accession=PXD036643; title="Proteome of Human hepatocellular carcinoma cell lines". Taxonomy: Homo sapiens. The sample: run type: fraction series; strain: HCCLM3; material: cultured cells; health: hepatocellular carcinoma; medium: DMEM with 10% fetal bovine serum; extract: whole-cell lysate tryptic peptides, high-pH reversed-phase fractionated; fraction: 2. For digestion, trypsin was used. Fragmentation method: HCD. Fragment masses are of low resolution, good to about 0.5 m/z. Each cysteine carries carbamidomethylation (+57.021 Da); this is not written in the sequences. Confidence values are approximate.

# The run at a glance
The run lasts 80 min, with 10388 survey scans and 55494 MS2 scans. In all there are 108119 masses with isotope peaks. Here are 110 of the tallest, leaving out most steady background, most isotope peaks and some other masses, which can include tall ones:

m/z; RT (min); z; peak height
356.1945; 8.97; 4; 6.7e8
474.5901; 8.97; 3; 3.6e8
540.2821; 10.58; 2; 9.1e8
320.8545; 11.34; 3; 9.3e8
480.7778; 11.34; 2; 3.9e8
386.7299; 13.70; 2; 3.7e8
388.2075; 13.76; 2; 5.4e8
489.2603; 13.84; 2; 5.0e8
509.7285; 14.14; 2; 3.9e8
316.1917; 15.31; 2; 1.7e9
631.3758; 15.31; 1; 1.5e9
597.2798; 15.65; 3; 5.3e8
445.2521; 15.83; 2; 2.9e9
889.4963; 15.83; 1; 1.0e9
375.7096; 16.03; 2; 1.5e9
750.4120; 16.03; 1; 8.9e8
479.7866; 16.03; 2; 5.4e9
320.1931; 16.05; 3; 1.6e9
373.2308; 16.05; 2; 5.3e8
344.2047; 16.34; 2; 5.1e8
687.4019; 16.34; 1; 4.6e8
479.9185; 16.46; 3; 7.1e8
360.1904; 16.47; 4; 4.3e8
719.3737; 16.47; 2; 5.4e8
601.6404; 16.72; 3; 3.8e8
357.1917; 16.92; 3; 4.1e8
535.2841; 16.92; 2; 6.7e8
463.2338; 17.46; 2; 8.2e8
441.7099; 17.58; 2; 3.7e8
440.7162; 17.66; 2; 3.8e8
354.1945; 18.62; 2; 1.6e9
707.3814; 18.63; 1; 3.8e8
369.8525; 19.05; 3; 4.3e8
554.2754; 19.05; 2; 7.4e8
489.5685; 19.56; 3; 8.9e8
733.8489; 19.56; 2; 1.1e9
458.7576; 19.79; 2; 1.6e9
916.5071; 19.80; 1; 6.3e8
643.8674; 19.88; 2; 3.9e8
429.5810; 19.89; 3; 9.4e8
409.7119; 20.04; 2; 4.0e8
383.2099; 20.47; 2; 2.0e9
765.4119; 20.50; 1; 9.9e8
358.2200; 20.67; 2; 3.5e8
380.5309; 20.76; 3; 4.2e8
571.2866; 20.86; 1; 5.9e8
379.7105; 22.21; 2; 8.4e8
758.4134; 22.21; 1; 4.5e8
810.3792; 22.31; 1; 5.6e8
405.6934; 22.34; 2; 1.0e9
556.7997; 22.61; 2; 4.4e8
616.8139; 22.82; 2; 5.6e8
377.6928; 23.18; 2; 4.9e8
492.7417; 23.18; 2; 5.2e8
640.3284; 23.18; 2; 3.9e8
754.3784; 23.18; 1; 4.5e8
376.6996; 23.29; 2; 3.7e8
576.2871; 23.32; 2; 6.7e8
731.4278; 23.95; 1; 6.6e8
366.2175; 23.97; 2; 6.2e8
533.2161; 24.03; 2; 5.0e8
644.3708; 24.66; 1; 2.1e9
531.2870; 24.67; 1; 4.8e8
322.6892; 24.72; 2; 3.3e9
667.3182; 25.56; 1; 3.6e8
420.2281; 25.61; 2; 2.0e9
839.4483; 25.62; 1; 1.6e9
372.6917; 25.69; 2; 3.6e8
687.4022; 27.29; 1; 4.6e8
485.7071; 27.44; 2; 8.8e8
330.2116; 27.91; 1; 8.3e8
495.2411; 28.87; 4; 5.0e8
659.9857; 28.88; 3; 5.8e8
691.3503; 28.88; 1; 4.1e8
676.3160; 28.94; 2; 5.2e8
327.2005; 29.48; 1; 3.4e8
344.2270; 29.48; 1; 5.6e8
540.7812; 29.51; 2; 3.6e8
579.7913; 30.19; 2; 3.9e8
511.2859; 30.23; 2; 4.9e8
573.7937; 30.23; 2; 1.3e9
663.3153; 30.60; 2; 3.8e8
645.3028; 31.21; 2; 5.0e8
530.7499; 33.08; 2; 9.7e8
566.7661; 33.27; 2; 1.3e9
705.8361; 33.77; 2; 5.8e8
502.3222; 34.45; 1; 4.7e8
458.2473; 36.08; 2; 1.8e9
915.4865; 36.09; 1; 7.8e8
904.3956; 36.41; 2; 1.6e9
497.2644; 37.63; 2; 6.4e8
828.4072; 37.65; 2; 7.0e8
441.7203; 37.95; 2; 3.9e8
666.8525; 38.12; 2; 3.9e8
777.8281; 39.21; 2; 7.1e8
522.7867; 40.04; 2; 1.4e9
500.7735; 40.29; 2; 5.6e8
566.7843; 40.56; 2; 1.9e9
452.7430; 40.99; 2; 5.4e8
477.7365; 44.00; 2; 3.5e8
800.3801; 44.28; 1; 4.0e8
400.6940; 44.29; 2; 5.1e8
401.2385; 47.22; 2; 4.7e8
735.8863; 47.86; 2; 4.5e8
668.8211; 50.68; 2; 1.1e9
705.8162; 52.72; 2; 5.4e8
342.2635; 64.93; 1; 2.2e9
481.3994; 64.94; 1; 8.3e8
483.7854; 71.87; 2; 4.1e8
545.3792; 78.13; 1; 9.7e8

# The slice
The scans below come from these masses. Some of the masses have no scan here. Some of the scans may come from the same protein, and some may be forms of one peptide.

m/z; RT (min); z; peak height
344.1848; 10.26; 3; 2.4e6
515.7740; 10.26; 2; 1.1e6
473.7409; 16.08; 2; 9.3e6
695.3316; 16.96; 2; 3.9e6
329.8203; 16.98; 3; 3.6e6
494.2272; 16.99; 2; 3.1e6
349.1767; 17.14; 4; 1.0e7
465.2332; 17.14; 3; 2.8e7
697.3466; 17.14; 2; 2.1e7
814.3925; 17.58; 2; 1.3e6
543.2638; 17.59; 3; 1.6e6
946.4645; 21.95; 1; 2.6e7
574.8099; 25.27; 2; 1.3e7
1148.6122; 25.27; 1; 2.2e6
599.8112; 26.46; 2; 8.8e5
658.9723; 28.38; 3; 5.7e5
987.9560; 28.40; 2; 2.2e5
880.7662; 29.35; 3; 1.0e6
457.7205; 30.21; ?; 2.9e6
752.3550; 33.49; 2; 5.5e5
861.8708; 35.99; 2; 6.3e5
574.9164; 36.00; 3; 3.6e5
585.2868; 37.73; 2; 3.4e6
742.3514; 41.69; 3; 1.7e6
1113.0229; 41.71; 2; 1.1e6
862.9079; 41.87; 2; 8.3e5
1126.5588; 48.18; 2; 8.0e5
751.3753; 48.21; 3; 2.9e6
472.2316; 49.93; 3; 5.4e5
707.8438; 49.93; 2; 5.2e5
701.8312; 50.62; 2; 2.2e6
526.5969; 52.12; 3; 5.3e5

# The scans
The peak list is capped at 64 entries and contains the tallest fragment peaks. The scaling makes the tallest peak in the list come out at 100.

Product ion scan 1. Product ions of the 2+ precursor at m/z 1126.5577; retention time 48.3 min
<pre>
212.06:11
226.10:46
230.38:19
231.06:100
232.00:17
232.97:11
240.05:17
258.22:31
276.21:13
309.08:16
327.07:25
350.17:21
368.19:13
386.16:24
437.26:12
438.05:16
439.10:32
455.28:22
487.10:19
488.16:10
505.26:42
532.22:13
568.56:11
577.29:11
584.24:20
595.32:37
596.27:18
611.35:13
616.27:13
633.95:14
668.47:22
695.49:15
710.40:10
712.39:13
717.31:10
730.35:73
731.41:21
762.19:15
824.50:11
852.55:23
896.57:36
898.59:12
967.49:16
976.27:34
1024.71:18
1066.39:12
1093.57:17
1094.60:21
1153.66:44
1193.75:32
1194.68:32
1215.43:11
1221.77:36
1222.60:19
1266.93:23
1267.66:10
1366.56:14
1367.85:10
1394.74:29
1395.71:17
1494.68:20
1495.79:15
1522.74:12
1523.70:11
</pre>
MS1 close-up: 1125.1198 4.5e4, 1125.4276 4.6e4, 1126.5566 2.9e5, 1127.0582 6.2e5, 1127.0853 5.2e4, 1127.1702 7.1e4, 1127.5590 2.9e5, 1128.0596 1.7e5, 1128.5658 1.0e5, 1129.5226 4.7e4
Match: ADDPLRLDQELQQPQTQEK
How sure: 99%
Protein: TP53-binding protein 1 (TP53BP1, Q12888)
Interpreted peaks:
ion	m/z
y2	276.21
y4	505.26
y6	730.35
y16(2+)	976.27
b6	668.47
b8	896.57
b10	1153.66
b11(2+)	633.95
b12	1394.74
b13	1522.74
b13(2+)	762.19
y2-H2O	258.22
y6-H2O	712.39
b9 or y17-H2O(2+)	1024.71
y6 isotope	731.41
b12 isotope	1395.71
b13 isotope	1523.70

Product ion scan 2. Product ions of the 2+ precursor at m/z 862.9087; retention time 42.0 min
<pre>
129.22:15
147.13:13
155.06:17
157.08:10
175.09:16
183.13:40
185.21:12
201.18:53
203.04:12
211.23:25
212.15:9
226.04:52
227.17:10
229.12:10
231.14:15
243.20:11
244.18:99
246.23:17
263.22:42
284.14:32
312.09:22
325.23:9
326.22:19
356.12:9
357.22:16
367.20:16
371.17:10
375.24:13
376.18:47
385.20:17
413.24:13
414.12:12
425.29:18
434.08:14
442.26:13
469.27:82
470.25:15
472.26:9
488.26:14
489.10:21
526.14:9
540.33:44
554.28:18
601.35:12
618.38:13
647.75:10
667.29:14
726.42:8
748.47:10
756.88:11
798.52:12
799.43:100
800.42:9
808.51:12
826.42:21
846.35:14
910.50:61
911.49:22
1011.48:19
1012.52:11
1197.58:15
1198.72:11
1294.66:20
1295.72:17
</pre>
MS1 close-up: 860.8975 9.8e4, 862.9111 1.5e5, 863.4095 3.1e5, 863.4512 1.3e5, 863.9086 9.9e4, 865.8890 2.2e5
Match: EVDSPGETPSWAPQPK
How sure: 99%
Protein: Uncharacterized protein KIAA1671 (KIAA1671, Q9BY89)
Interpreted peaks:
ion	m/z
y1	147.13
y2	244.18
y4	469.27
y5	540.33
y6	726.42
y8	910.50
y9	1011.48
y11	1197.58
y12	1294.66
y12(2+)	647.75
y15(2+)	798.52
b2	229.12
b3-H2O	326.22
b4-H2O	413.24
a2	201.18
y4 isotope	470.25
y8 isotope	911.49
y9 isotope	1012.52
y11 isotope	1198.72
y12 isotope	1295.72

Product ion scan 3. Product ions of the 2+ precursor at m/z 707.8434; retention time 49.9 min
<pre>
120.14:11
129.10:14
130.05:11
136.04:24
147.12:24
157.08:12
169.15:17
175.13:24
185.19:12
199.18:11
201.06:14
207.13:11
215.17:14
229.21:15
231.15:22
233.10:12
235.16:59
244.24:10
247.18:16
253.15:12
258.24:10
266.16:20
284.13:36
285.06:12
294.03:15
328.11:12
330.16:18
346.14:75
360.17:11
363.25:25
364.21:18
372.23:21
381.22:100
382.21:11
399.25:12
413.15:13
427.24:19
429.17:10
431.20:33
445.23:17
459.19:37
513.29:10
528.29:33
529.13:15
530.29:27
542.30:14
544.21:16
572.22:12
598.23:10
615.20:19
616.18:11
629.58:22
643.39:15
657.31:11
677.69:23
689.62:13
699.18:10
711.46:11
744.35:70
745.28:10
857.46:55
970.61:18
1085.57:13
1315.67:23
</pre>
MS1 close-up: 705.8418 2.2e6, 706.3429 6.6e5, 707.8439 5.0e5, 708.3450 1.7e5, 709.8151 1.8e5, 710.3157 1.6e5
Match: VN[+0.9840]DDLISEFPHK
How sure: 99%
Protein: Disks large homolog 3 (DLG3, Q92796)
Interpreted peaks:
ion	m/z
y1	147.12
y2	284.13
y3	381.22
y4	528.29
y5	657.31
y6	744.35
y7	857.46
y8	970.61
y9	1085.57
y11	1315.67
b2	215.17
b3	330.16
b4	445.23
y1-H2O	129.10
y2-H2O	266.16
y3-H2O	363.25
b4-H2O	427.24
a5	530.29
F immonium	120.14
y3 isotope	382.21
y4 isotope	529.13
y6 isotope	745.28

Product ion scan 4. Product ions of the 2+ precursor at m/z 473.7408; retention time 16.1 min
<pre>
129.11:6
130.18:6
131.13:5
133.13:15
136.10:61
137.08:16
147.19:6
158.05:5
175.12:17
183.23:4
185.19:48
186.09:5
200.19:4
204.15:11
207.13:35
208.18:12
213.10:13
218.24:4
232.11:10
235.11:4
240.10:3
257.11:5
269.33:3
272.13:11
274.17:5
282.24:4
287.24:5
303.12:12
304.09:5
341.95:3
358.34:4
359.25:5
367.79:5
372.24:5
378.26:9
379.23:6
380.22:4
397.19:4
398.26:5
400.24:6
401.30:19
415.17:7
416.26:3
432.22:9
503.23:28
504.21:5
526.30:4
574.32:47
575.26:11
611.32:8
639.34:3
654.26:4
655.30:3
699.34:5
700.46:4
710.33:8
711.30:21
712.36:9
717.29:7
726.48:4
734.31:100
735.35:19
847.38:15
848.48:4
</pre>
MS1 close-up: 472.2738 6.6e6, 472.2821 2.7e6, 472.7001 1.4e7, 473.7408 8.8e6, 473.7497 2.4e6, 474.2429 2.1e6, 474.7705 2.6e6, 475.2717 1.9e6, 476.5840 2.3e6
Match: VLCAAQER
How sure: 99%
Protein: Putative rhophilin-2-like protein RHPN2P1 (RHPN2P1, A8MT19) (or a close relative)
Interpreted peaks:
ion	m/z
y1	175.12
y3	432.22
y4	503.23
y5	574.32
y6	734.31
y7	847.38
b2	213.10
y1-NH3	158.05
y6-NH3	717.29
a2	185.19
y4 isotope	504.21
y5 isotope	575.26
y6 isotope	735.35
y7 isotope	848.48

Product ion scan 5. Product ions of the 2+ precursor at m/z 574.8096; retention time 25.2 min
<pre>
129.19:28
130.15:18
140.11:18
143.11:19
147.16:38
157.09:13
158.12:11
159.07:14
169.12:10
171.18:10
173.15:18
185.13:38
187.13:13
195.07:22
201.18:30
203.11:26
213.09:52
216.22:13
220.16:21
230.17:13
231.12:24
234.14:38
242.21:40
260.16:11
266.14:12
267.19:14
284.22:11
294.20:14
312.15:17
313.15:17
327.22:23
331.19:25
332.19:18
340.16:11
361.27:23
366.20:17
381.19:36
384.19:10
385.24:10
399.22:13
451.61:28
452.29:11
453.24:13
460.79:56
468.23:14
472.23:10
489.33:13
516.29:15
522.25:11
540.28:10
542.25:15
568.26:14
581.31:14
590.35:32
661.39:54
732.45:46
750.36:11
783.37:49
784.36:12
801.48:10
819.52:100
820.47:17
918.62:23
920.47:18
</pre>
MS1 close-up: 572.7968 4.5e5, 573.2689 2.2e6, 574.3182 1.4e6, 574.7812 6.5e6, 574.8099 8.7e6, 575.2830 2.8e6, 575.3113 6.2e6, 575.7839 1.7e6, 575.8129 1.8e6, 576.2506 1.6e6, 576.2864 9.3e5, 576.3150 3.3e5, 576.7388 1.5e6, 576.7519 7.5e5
Match: ETVSAATQTIK
How sure: 99%
Protein: TP53-binding protein 1 (TP53BP1, Q12888)
Interpreted peaks:
ion	m/z
y1	147.16
y2	260.16
y3	361.27
y4	489.33
y5	590.35
y6	661.39
y6(2+)	331.19
y7	732.45
y8	819.52
y9	918.62
b2	231.12
y2-H2O	242.21
y8-H2O	801.48
b2-H2O	213.09
b3-H2O	312.15
b4-H2O	399.22
a2	203.11
y8 isotope	820.47

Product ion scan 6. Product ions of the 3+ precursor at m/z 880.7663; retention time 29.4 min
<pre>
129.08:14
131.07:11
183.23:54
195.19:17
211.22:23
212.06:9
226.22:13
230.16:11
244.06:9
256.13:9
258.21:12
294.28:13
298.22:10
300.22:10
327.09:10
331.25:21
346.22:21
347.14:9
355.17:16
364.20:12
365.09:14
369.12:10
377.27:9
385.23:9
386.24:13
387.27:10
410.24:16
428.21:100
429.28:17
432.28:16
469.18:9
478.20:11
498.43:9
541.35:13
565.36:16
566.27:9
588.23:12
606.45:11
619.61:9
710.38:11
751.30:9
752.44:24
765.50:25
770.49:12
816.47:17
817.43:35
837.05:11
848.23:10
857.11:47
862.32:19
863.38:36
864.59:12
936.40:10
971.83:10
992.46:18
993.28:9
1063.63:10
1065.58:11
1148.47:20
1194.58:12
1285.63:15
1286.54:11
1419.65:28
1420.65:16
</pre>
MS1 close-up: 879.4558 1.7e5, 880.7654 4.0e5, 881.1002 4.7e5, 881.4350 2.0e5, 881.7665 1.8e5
Match: SAPLSQDTKPPVPQEEAGQDHPPSK
How sure: 90%
Protein: Uncharacterized protein KIAA1671 (KIAA1671, Q9BY89)
Interpreted peaks:
ion	m/z
y3	331.25
y4	428.21
y5	565.36
y9	936.40
y10	1065.58
y11	1194.58
y13	1419.65
y13(2+)	710.38
y16(2+)	857.11
b3	256.13
b4	369.12
y4-H2O	410.24
a2	131.07
y4 isotope	429.28
y13 isotope	1420.65

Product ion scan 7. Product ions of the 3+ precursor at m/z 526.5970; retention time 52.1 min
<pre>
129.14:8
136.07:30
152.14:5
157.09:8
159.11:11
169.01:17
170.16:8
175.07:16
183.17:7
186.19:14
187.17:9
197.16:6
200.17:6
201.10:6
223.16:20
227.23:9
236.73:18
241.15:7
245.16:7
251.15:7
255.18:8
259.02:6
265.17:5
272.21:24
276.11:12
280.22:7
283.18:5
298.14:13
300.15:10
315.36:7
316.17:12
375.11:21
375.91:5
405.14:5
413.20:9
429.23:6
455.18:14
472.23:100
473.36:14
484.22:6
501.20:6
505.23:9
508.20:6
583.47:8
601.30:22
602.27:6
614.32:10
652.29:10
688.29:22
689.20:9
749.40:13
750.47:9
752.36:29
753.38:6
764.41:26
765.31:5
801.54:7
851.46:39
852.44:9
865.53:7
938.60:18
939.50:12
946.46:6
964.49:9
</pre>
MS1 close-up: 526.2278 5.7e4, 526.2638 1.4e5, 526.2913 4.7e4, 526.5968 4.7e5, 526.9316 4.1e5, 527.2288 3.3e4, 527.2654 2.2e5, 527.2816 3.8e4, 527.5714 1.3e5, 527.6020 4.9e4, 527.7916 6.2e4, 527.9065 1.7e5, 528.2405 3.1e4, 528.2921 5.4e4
Match: GQEDAILSYEPVTR
How sure: 99%
Protein: Disks large homolog 3 (DLG3, Q92796)
Interpreted peaks:
ion	m/z
y1	175.07
y2	276.11
y3	375.11
y4	472.23
y4(2+)	236.73
y5	601.30
y6	764.41
y7	851.46
y8	964.49
b2	186.19
b5	501.20
b6	614.32
b12(2+)	652.29
y1-H2O	157.09
y8-H2O	946.46
b2-NH3	169.01
b3-NH3	298.14
b4-NH3	413.20
b5-NH3	484.22
Y immonium	136.07
y4 isotope	473.36
y6 isotope	765.31
y7 isotope	852.44

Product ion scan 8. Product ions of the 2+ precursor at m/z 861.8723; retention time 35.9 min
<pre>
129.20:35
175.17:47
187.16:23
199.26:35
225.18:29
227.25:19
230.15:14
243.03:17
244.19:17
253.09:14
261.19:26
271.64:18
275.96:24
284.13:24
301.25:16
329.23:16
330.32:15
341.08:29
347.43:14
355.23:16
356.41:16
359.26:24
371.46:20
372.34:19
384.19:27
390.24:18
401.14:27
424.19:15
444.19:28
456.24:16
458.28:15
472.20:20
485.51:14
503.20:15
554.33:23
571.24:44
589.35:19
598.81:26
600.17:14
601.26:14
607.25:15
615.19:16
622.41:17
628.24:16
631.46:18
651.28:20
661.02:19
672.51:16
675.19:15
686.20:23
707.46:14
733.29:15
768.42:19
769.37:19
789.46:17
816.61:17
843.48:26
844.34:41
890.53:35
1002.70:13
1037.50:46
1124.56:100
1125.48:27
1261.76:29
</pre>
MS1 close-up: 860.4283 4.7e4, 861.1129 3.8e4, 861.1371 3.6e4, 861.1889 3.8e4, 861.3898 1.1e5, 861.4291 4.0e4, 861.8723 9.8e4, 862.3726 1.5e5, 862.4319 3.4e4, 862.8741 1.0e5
Match: CDADHSFTSLSTPER
How sure: 99%
Protein: PMS1 protein homolog 1 (PMS1, P54277)
Interpreted peaks:
ion	m/z
y1	175.17
y3	401.14
y5	589.35
y7	789.46
y8	890.53
y9	1037.50
y10	1124.56
y11	1261.76
y11(2+)	631.46
b2	275.96
b6	686.20
y3-NH3	384.19
b4-H2O	444.19
a5 or y5-H2O	571.24
y10 isotope	1125.48

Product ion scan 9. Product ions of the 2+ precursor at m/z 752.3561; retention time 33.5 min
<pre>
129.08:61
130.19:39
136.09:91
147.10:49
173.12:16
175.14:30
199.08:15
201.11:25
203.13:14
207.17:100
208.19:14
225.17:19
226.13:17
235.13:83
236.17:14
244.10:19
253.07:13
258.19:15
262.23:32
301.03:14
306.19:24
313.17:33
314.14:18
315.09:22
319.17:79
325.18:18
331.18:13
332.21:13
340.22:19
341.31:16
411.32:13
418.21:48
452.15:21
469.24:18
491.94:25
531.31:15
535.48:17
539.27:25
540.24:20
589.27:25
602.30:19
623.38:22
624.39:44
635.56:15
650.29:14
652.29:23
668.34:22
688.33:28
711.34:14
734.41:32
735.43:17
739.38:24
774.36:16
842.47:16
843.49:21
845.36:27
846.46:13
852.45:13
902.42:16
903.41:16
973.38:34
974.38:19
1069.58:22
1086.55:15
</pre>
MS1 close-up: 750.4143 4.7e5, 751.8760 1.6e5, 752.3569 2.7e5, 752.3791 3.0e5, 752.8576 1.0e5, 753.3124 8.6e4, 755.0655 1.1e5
Match: AYAESHDQALVGDK
How sure: 99%
Protein: 1,4-alpha-glucan-branching enzyme (GBE1, Q04446)
Interpreted peaks:
ion	m/z
y1	147.10
y2	262.23
y3	319.17
y4	418.21
y5	531.31
y6	602.30
y8	845.36
y9(2+)	491.94
y10	1069.58
b2	235.13
b3	306.19
b7	774.36
b8	902.42
b9	973.38
b10	1086.55
y1-H2O	129.08
y2-H2O	244.10
a2	207.17
Y immonium	136.09
y8 isotope	846.46
b9 isotope	974.38

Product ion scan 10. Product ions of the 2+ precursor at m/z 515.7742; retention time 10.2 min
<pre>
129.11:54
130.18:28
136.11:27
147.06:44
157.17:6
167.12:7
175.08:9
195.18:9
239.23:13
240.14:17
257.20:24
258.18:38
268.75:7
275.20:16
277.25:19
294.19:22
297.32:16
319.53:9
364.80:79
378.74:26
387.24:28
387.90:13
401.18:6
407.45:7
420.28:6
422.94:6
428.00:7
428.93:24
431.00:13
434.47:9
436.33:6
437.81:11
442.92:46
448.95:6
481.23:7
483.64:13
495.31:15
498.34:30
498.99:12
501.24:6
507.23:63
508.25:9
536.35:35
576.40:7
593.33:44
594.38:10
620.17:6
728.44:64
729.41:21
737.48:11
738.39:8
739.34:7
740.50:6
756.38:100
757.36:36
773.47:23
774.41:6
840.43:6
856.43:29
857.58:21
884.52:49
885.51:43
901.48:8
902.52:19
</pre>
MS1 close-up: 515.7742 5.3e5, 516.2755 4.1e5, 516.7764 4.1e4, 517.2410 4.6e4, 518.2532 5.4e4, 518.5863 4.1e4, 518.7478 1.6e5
Match: HRLEGYQK
How sure: 99%
Protein: Rho guanine nucleotide exchange factor 11 (ARHGEF11, O15085)
Interpreted peaks:
ion	m/z
y1	147.06
y2	275.20
y4	495.31
y6	737.48
b2	294.19
b3	407.45
b4	536.35
b4(2+)	268.75
b5	593.33
b5(2+)	297.32
b6	756.38
b6(2+)	378.74
b7	884.52
b7(2+)	442.92
y1-H2O	129.11
y2-H2O	257.20
y2-NH3	258.18
y3-H2O	420.28
b2-NH3	277.25
b5-NH3	576.40
a7	856.43
Y immonium	136.11
b5 isotope	594.38
b6 isotope	757.36

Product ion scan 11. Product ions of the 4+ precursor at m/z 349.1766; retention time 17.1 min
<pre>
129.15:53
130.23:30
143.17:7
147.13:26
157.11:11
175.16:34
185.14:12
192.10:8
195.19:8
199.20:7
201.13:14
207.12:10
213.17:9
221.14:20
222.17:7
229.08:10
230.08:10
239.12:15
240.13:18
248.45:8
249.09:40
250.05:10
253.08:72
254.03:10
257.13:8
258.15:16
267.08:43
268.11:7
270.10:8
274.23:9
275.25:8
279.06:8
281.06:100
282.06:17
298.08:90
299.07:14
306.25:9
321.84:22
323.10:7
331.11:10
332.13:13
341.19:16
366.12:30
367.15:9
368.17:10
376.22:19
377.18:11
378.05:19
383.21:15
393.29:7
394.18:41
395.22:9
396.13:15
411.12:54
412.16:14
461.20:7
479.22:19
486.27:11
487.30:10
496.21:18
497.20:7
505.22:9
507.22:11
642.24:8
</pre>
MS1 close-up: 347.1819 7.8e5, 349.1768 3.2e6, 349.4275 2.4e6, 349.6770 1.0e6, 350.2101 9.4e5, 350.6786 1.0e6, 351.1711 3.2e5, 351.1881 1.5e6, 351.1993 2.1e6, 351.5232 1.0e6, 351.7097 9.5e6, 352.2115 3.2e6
Match: CHLLVEHETQK
How sure: 99%
Protein: Serine/threonine-protein kinase 10 (STK10, O94804) (or a close relative)
Interpreted peaks:
ion	m/z
y1	147.13
y3	376.22
y4	505.22
y4(2+)	253.08
y5	642.24
y5(2+)	321.84
b2	298.08
b3	411.12
y1-H2O	129.15
y2-H2O	257.13
b3-H2O	393.29
a2	270.10
a3	383.21
y2-NH3 or y6(3+)	258.15
b3 isotope	412.16

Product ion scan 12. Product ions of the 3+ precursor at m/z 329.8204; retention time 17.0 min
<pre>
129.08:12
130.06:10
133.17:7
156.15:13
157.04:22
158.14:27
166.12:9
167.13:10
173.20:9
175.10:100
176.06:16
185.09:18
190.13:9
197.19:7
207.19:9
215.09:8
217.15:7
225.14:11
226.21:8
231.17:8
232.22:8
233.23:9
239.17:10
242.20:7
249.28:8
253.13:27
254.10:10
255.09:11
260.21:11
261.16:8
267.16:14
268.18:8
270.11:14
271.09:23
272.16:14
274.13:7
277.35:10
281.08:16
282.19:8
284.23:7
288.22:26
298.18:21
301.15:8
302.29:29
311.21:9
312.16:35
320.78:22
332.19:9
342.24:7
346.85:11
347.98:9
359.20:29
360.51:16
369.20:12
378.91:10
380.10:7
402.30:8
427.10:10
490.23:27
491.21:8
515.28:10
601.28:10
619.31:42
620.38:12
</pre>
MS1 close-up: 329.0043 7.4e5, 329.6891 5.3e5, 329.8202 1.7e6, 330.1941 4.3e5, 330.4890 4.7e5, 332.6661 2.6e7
Match: ACHEMALR
How sure: 99%
Protein: tRNA (guanine(26)-N(2))-dimethyltransferase (TRMT1, Q9NXH9)
Interpreted peaks:
ion	m/z
y1	175.10
y2	288.22
y3	359.20
y4	490.23
y5	619.31
y6(2+)	378.91
b3	369.20
b3(2+)	185.09
y4 isotope	491.21
y5 isotope	620.38

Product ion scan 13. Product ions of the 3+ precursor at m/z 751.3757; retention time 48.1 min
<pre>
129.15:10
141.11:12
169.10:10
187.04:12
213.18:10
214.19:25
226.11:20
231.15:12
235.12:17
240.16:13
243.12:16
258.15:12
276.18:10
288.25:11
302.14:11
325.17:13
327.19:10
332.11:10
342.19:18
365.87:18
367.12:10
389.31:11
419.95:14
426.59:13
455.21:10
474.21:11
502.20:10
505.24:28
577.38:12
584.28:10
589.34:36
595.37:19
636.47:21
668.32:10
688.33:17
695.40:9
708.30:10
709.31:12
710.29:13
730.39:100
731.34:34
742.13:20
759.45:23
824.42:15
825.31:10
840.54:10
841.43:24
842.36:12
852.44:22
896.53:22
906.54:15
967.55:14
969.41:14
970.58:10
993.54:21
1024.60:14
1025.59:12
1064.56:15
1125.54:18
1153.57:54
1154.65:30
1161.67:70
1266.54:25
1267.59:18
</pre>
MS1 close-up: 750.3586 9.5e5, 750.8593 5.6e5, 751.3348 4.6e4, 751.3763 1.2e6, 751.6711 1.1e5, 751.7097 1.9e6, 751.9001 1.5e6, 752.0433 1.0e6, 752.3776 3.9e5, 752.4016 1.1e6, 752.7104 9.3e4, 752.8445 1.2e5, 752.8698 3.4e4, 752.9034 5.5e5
Same neutral mass as scan 1, in a different charge state and at about the same time. Shared peaks include that scan's b6, b8, b10, y2, y4 and y6.
Match: ADDPLRLDQELQQPQTQEK
How sure: 99%
Protein: TP53-binding protein 1 (TP53BP1, Q12888)
Interpreted peaks:
ion	m/z
y2	276.18
y4	505.24
y6	730.39
y6(2+)	365.87
b2	187.04
b3	302.14
b6	668.32
b8	896.53
b10	1153.57
b10(2+)	577.38
y1-H2O	129.15
y2-H2O	258.15
y7-NH3	841.43
b2-H2O	169.10
b9 or y17-H2O(2+)	1024.60
y6 isotope	731.34
y7-NH3 isotope	842.36
b10 isotope	1154.65

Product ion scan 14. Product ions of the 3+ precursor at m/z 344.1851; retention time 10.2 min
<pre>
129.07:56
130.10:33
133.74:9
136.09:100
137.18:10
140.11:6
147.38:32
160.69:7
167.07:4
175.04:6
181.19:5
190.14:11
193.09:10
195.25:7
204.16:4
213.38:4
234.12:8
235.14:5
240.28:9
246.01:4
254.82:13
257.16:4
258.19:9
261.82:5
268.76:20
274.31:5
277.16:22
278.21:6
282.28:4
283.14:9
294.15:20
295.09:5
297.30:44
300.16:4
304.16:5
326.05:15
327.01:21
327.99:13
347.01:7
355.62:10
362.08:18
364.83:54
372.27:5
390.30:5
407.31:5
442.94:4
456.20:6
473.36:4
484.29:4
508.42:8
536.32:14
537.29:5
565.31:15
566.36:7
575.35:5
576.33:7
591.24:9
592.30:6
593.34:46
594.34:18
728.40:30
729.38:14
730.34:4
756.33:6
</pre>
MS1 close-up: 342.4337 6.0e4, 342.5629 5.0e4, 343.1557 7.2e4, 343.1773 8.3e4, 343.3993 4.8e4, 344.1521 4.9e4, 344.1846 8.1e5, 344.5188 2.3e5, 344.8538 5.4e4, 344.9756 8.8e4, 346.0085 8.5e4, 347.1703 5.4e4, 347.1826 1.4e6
The same neutral mass as scan 10, in a different charge state and at about the same time. Recurring here: scan 10's b3, b4, b4(2+), b5, b5(2+), b6, b7(2+) and y1.
Match: HRLEGYQK
How sure: 99%
Protein: Rho guanine nucleotide exchange factor 11 (ARHGEF11, O15085)
Interpreted peaks:
ion	m/z
y1	147.38
b2	294.15
b3	407.31
b4	536.32
b4(2+)	268.76
b5	593.34
b5(2+)	297.30
b6	756.33
b7(2+)	442.94
y1-H2O	129.07
y2-H2O	257.16
y2-NH3	258.19
b2-NH3	277.16
Y immonium	136.09
b4 isotope	537.29
b5 isotope	594.34

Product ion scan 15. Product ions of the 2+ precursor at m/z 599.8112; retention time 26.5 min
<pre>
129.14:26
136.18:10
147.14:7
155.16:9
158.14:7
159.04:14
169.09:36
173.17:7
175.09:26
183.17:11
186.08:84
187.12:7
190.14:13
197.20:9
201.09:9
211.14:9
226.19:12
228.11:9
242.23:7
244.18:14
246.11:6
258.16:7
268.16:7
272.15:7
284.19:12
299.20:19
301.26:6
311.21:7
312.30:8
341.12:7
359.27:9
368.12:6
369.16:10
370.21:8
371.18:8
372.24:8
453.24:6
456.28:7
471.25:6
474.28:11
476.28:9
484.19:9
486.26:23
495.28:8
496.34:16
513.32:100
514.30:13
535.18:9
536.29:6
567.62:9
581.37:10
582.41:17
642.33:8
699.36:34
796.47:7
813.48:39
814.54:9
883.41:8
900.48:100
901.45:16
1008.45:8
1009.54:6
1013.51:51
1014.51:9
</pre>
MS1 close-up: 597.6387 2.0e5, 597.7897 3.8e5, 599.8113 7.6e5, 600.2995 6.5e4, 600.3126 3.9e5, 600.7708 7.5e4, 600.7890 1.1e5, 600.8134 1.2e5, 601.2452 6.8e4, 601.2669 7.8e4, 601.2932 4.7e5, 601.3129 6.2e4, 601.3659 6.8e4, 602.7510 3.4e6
Match: GQLSNGEPGLAR
How sure: 99%
Protein: Unconventional myosin-XVB (MYO15B, Q96JP2)
Interpreted peaks:
ion	m/z
y1	175.09
y2	246.11
y3	359.27
y5	513.32
y6	642.33
y7	699.36
y8	813.48
y9	900.48
y10	1013.51
b2	186.08
b3	299.20
y2-H2O	228.11
y5-H2O	495.28
y5-NH3	496.34
y8-NH3	796.47
y9-NH3	883.41
b2-NH3	169.09
b4-H2O	368.12
b4-NH3	369.16
y5 isotope	514.30
y8 isotope	814.54
y9 isotope	901.45
y10 isotope	1014.51

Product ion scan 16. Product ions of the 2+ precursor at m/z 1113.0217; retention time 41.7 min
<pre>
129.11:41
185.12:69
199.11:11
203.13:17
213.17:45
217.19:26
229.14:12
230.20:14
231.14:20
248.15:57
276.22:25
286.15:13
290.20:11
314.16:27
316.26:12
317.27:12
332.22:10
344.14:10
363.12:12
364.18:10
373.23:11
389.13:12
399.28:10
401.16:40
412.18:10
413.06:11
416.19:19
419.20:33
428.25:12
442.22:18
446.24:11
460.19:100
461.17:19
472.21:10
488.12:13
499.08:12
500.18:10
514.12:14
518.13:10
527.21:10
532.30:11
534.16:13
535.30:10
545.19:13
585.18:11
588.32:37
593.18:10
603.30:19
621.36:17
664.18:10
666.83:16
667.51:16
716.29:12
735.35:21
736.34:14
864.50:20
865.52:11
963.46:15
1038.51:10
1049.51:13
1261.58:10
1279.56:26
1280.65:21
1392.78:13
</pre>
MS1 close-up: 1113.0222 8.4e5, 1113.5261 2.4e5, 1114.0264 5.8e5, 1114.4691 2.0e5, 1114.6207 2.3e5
Match: VISDSESDIGGSDVEFKPDTK
How sure: 99%
Protein: DNA mismatch repair protein Msh6 (MSH6, P52701)
Interpreted peaks:
ion	m/z
y2	248.15
y3	363.12
y4	460.19
y5	588.32
y6	735.35
y7	864.50
y8	963.46
y12	1279.56
y13	1392.78
b2	213.17
y1-H2O	129.11
y2-NH3	231.14
y4-H2O	442.22
y12-H2O	1261.58
a2	185.12
a6	603.30
y4 isotope	461.17
y7 isotope	865.52
y12 isotope	1280.65

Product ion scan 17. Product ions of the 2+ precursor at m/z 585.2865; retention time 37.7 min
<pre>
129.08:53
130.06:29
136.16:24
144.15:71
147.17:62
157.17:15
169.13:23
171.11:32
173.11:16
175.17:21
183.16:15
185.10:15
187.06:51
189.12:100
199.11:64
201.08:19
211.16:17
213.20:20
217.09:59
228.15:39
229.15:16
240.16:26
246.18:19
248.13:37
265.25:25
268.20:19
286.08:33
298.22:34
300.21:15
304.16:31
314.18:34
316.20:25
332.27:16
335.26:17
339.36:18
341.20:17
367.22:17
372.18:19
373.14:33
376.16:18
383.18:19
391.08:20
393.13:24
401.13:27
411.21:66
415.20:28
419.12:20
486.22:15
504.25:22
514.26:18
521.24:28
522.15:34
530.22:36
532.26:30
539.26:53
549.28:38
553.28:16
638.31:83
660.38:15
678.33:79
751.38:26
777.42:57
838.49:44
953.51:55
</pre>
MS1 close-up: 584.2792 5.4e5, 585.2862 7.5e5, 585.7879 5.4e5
Match: DTDSLVQYTK
How sure: 99%
Protein: Unconventional myosin-XVB (MYO15B, Q96JP2)
Interpreted peaks:
ion	m/z
y1	147.17
y2	248.13
y3	411.21
y4	539.26
y5	638.31
y6	751.38
y7	838.49
y8	953.51
b2	217.09
b4	419.12
b5	532.26
y1-H2O	129.08
y4-H2O	521.24
b2-H2O	199.11
b3-H2O	314.18
b4-H2O	401.13
b5-H2O	514.26
a2	189.12
a3	304.16
a4	391.08
a5	504.25
Y immonium	136.16

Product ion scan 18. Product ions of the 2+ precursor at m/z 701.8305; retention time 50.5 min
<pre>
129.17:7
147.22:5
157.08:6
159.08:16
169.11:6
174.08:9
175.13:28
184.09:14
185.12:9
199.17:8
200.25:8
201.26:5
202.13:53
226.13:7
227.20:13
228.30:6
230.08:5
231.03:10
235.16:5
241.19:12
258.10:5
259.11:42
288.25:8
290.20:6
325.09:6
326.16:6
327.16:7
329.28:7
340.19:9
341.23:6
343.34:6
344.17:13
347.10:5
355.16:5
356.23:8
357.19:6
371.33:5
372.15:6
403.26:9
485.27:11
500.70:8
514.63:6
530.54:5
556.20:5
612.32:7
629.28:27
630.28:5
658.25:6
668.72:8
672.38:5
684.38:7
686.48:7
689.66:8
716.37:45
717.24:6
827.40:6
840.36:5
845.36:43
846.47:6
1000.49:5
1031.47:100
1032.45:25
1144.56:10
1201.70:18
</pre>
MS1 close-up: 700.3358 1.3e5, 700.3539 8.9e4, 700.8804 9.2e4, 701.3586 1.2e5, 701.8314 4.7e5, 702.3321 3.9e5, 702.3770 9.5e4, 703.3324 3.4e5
Match: NSGIWESPELDR
How sure: 99%
Protein: Rho guanine nucleotide exchange factor 11 (ARHGEF11, O15085)
Interpreted peaks:
ion	m/z
y1	175.13
y2	290.20
y3	403.26
y5	629.28
y6	716.37
y7	845.36
y8	1031.47
y9	1144.56
y10	1201.70
b2	202.13
b3	259.11
b4	372.15
b9	1000.49
y1-H2O	157.08
y5-NH3	612.32
y7-H2O	827.40
b2-H2O	184.09
b3-H2O	241.19
b4-NH3	355.16
a2	174.08
a3	231.03
a4	344.17
W immonium	159.08
y5 isotope	630.28
y6 isotope	717.24
y7 isotope	846.47
y8 isotope	1032.45

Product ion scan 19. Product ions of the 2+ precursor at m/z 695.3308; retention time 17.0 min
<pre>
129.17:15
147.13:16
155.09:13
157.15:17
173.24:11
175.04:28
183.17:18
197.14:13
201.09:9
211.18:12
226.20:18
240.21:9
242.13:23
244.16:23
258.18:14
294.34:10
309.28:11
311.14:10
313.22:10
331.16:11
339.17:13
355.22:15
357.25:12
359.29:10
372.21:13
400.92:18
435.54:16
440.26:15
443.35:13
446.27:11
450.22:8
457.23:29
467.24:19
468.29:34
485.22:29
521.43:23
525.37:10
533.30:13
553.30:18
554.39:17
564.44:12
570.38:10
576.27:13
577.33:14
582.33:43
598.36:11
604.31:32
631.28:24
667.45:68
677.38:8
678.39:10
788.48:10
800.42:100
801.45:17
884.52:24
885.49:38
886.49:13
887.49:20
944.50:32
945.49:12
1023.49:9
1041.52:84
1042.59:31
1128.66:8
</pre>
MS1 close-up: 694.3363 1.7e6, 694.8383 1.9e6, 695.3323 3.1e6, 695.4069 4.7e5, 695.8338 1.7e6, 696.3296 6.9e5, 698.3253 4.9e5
Match: SSSSPGSPVASSPSR
How sure: 99%
Protein: Golgi-specific brefeldin A-resistance guanine nucleotide exchange factor 1 (GBF1, Q92538)
Interpreted peaks:
ion	m/z
y3	359.29
y5	533.30
y6	604.31
y8	800.42
y8(2+)	400.92
y9	887.49
y10	944.50
y11	1041.52
y11(2+)	521.43
y12	1128.66
y11-H2O	1023.49
b4-H2O	331.16
b6-H2O	485.22
a2	147.13
y1-H2O or b2-H2O	157.15
b2 or y1	175.04
y2-H2O or b3-H2O	244.16
y4 or b5	446.27
y8 isotope	801.45
y10 isotope	945.49
y11 isotope	1042.59

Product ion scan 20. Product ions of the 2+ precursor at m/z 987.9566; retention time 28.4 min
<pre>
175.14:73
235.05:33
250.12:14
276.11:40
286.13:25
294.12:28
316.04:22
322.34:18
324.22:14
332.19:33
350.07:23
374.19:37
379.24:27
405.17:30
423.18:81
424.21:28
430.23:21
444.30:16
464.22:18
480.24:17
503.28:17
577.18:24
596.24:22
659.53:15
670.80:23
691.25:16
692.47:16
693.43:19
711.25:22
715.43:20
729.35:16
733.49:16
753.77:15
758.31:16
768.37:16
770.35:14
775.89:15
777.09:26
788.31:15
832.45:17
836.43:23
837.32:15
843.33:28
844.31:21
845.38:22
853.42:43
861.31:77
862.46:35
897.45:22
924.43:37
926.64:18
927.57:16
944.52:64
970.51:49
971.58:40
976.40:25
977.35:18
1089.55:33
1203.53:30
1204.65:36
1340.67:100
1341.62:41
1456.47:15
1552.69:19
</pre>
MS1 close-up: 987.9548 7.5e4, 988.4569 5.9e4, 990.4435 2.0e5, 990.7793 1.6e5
Match: VWHPDHNLDQTEEAQR
How sure: 99%
Protein: DnaJ homolog subfamily C member 22 (DNAJC22, Q8N4W6)
Interpreted peaks:
ion	m/z
y1	175.14
y3	374.19
y4	503.28
y7	861.31
y8	976.40
y9	1089.55
y10	1203.53
y11	1340.67
y11(2+)	670.80
y13	1552.69
y13(2+)	777.09
y14(2+)	845.38
b2	286.13
b3	423.18
y7-H2O	843.33
b3-H2O	405.17
b3 isotope	424.21
y7 isotope	862.46
y8 isotope	977.35
y11 isotope	1341.62

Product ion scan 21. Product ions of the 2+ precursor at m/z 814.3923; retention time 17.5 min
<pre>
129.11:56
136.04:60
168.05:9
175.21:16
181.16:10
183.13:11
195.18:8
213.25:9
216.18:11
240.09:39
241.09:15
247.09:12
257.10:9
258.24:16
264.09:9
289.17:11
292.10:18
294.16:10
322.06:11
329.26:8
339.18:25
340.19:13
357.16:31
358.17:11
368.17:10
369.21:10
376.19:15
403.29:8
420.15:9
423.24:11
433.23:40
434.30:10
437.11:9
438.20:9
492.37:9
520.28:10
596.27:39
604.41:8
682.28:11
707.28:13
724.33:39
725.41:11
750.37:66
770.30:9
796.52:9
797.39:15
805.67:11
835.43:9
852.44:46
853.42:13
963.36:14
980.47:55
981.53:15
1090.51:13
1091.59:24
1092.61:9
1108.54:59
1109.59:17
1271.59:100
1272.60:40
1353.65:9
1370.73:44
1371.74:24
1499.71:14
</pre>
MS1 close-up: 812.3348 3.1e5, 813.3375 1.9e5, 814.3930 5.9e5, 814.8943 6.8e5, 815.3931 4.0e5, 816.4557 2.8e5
Match: KEVYQQQQYGSGGR
How sure: 99%
Protein: Heterogeneous nuclear ribonucleoprotein A/B (HNRNPAB, Q99729)
Interpreted peaks:
ion	m/z
y1	175.21
y3	289.17
y4	376.19
y5	433.23
y6	596.27
y7	724.33
y8	852.44
y9	980.47
y10	1108.54
y11	1271.59
y12	1370.73
y13	1499.71
y13(2+)	750.37
b2	258.24
b3	357.16
b4	520.28
y7-NH3	707.28
y8-NH3	835.43
y10-H2O	1090.51
y12-NH3	1353.65
b2-H2O	240.09
b3-H2O	339.18
a3	329.26
a4	492.37
prec-H2O(2+)	805.67
Y immonium	136.04
y5 isotope	434.30
y7 isotope	725.41
y8 isotope	853.42
y9 isotope	981.53
y10 isotope	1109.59
y11 isotope	1272.60
y12 isotope	1371.74

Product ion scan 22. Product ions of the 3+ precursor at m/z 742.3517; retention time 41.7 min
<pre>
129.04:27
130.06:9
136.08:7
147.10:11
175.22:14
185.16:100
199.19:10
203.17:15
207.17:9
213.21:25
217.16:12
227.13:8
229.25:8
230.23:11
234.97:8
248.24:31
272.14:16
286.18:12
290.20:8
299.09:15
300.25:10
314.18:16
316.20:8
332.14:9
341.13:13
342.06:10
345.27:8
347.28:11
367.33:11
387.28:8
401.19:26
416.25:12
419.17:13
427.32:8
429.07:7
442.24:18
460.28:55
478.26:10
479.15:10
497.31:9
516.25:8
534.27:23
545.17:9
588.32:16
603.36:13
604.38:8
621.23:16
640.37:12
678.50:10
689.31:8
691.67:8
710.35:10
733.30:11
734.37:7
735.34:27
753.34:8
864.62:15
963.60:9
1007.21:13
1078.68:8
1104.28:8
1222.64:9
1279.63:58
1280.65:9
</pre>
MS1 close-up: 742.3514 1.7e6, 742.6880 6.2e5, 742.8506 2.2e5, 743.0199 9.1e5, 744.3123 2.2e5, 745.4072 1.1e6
The same neutral mass as scan 16, at another charge and at about the same time. Recurring here: scan 16's b2, y2, y4, y5, y6, y7, y8 and y12.
Match: VISDSESDIGGSDVEFKPDTK
How sure: 99%
Protein: DNA mismatch repair protein Msh6 (MSH6, P52701)
Interpreted peaks:
ion	m/z
y1	147.10
y2	248.24
y4	460.28
y5	588.32
y6	735.34
y7	864.62
y8	963.60
y9	1078.68
y11	1222.64
y12	1279.63
y12(2+)	640.37
y12(3+)	427.32
y19(2+)	1007.21
b2	213.21
b6(2+)	316.20
y2-H2O	230.23
y3-H2O	345.27
y4-H2O	442.24
a2	185.16
a3	272.14
a4	387.28
y12 isotope	1280.65

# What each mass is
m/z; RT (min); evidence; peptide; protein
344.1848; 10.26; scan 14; HRLEGYQK; ARHGEF11
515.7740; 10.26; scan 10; HRLEGYQK; ARHGEF11
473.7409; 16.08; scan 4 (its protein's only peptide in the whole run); VLCAAQER; RHPN2P1 (or a close relative) (rests on one peptide)
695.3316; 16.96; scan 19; SSSSPGSPVASSPSR; GBF1
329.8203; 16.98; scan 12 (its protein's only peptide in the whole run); ACHEMALR; TRMT1 (rests on one peptide)
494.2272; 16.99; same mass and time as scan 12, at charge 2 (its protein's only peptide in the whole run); ACHEMALR; TRMT1 (rests on one peptide)
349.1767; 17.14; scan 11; CHLLVEHETQK; STK10 (or a close relative)
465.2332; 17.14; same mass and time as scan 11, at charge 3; CHLLVEHETQK; STK10 (or a close relative)
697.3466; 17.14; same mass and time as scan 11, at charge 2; CHLLVEHETQK; STK10 (or a close relative)
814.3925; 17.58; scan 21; KEVYQQQQYGSGGR; HNRNPAB
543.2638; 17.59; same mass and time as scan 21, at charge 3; KEVYQQQQYGSGGR; HNRNPAB
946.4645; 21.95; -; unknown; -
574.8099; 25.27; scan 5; ETVSAATQTIK; TP53BP1
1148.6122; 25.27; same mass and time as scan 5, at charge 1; ETVSAATQTIK; TP53BP1
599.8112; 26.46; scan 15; GQLSNGEPGLAR; MYO15B
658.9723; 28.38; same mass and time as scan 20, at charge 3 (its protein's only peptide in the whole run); VWHPDHNLDQTEEAQR; DNAJC22 (rests on one peptide)
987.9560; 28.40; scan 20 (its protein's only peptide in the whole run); VWHPDHNLDQTEEAQR; DNAJC22 (rests on one peptide)
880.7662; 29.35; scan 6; SAPLSQDTKPPVPQEEAGQDHPPSK; KIAA1671
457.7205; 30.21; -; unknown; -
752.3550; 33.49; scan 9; AYAESHDQALVGDK; GBE1
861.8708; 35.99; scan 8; CDADHSFTSLSTPER; PMS1
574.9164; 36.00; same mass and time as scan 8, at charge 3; CDADHSFTSLSTPER; PMS1
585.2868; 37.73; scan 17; DTDSLVQYTK; MYO15B
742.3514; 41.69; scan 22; VISDSESDIGGSDVEFKPDTK; MSH6
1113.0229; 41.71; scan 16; VISDSESDIGGSDVEFKPDTK; MSH6
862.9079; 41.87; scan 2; EVDSPGETPSWAPQPK; KIAA1671
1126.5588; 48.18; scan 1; ADDPLRLDQELQQPQTQEK; TP53BP1
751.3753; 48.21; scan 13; ADDPLRLDQELQQPQTQEK; TP53BP1
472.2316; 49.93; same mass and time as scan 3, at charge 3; VN[+0.9840]DDLISEFPHK; DLG3
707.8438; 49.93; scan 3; VN[+0.9840]DDLISEFPHK; DLG3
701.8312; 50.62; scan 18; NSGIWESPELDR; ARHGEF11
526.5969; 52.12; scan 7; GQEDAILSYEPVTR; DLG3

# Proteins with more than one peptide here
- Scans 1, 5 and 13: 2 peptides of TP53-binding protein 1 (TP53BP1, Q12888). These scans cover residues 840-858 and 1165-1175 of its 1972 residues.
- Scans 2 and 6: 2 peptides of Uncharacterized protein KIAA1671 (KIAA1671, Q9BY89). These scans cover residues 196-220 and 1741-1756 of its 1806 residues.
- Scans 3 and 7: 2 peptides of Disks large homolog 3 (DLG3, Q92796). These scans cover residues 608-621 and 640-651 of its 817 residues.
- Scans 10, 14 and 18: 2 peptides of Rho guanine nucleotide exchange factor 11 (ARHGEF11, O15085). These scans cover residues 931-938 and 1294-1305 of its 1522 residues.
- Scans 15 and 17: 2 peptides of Unconventional myosin-XVB (MYO15B, Q96JP2). These scans cover residues 2558-2569 and 2636-2645 of its 3096 residues.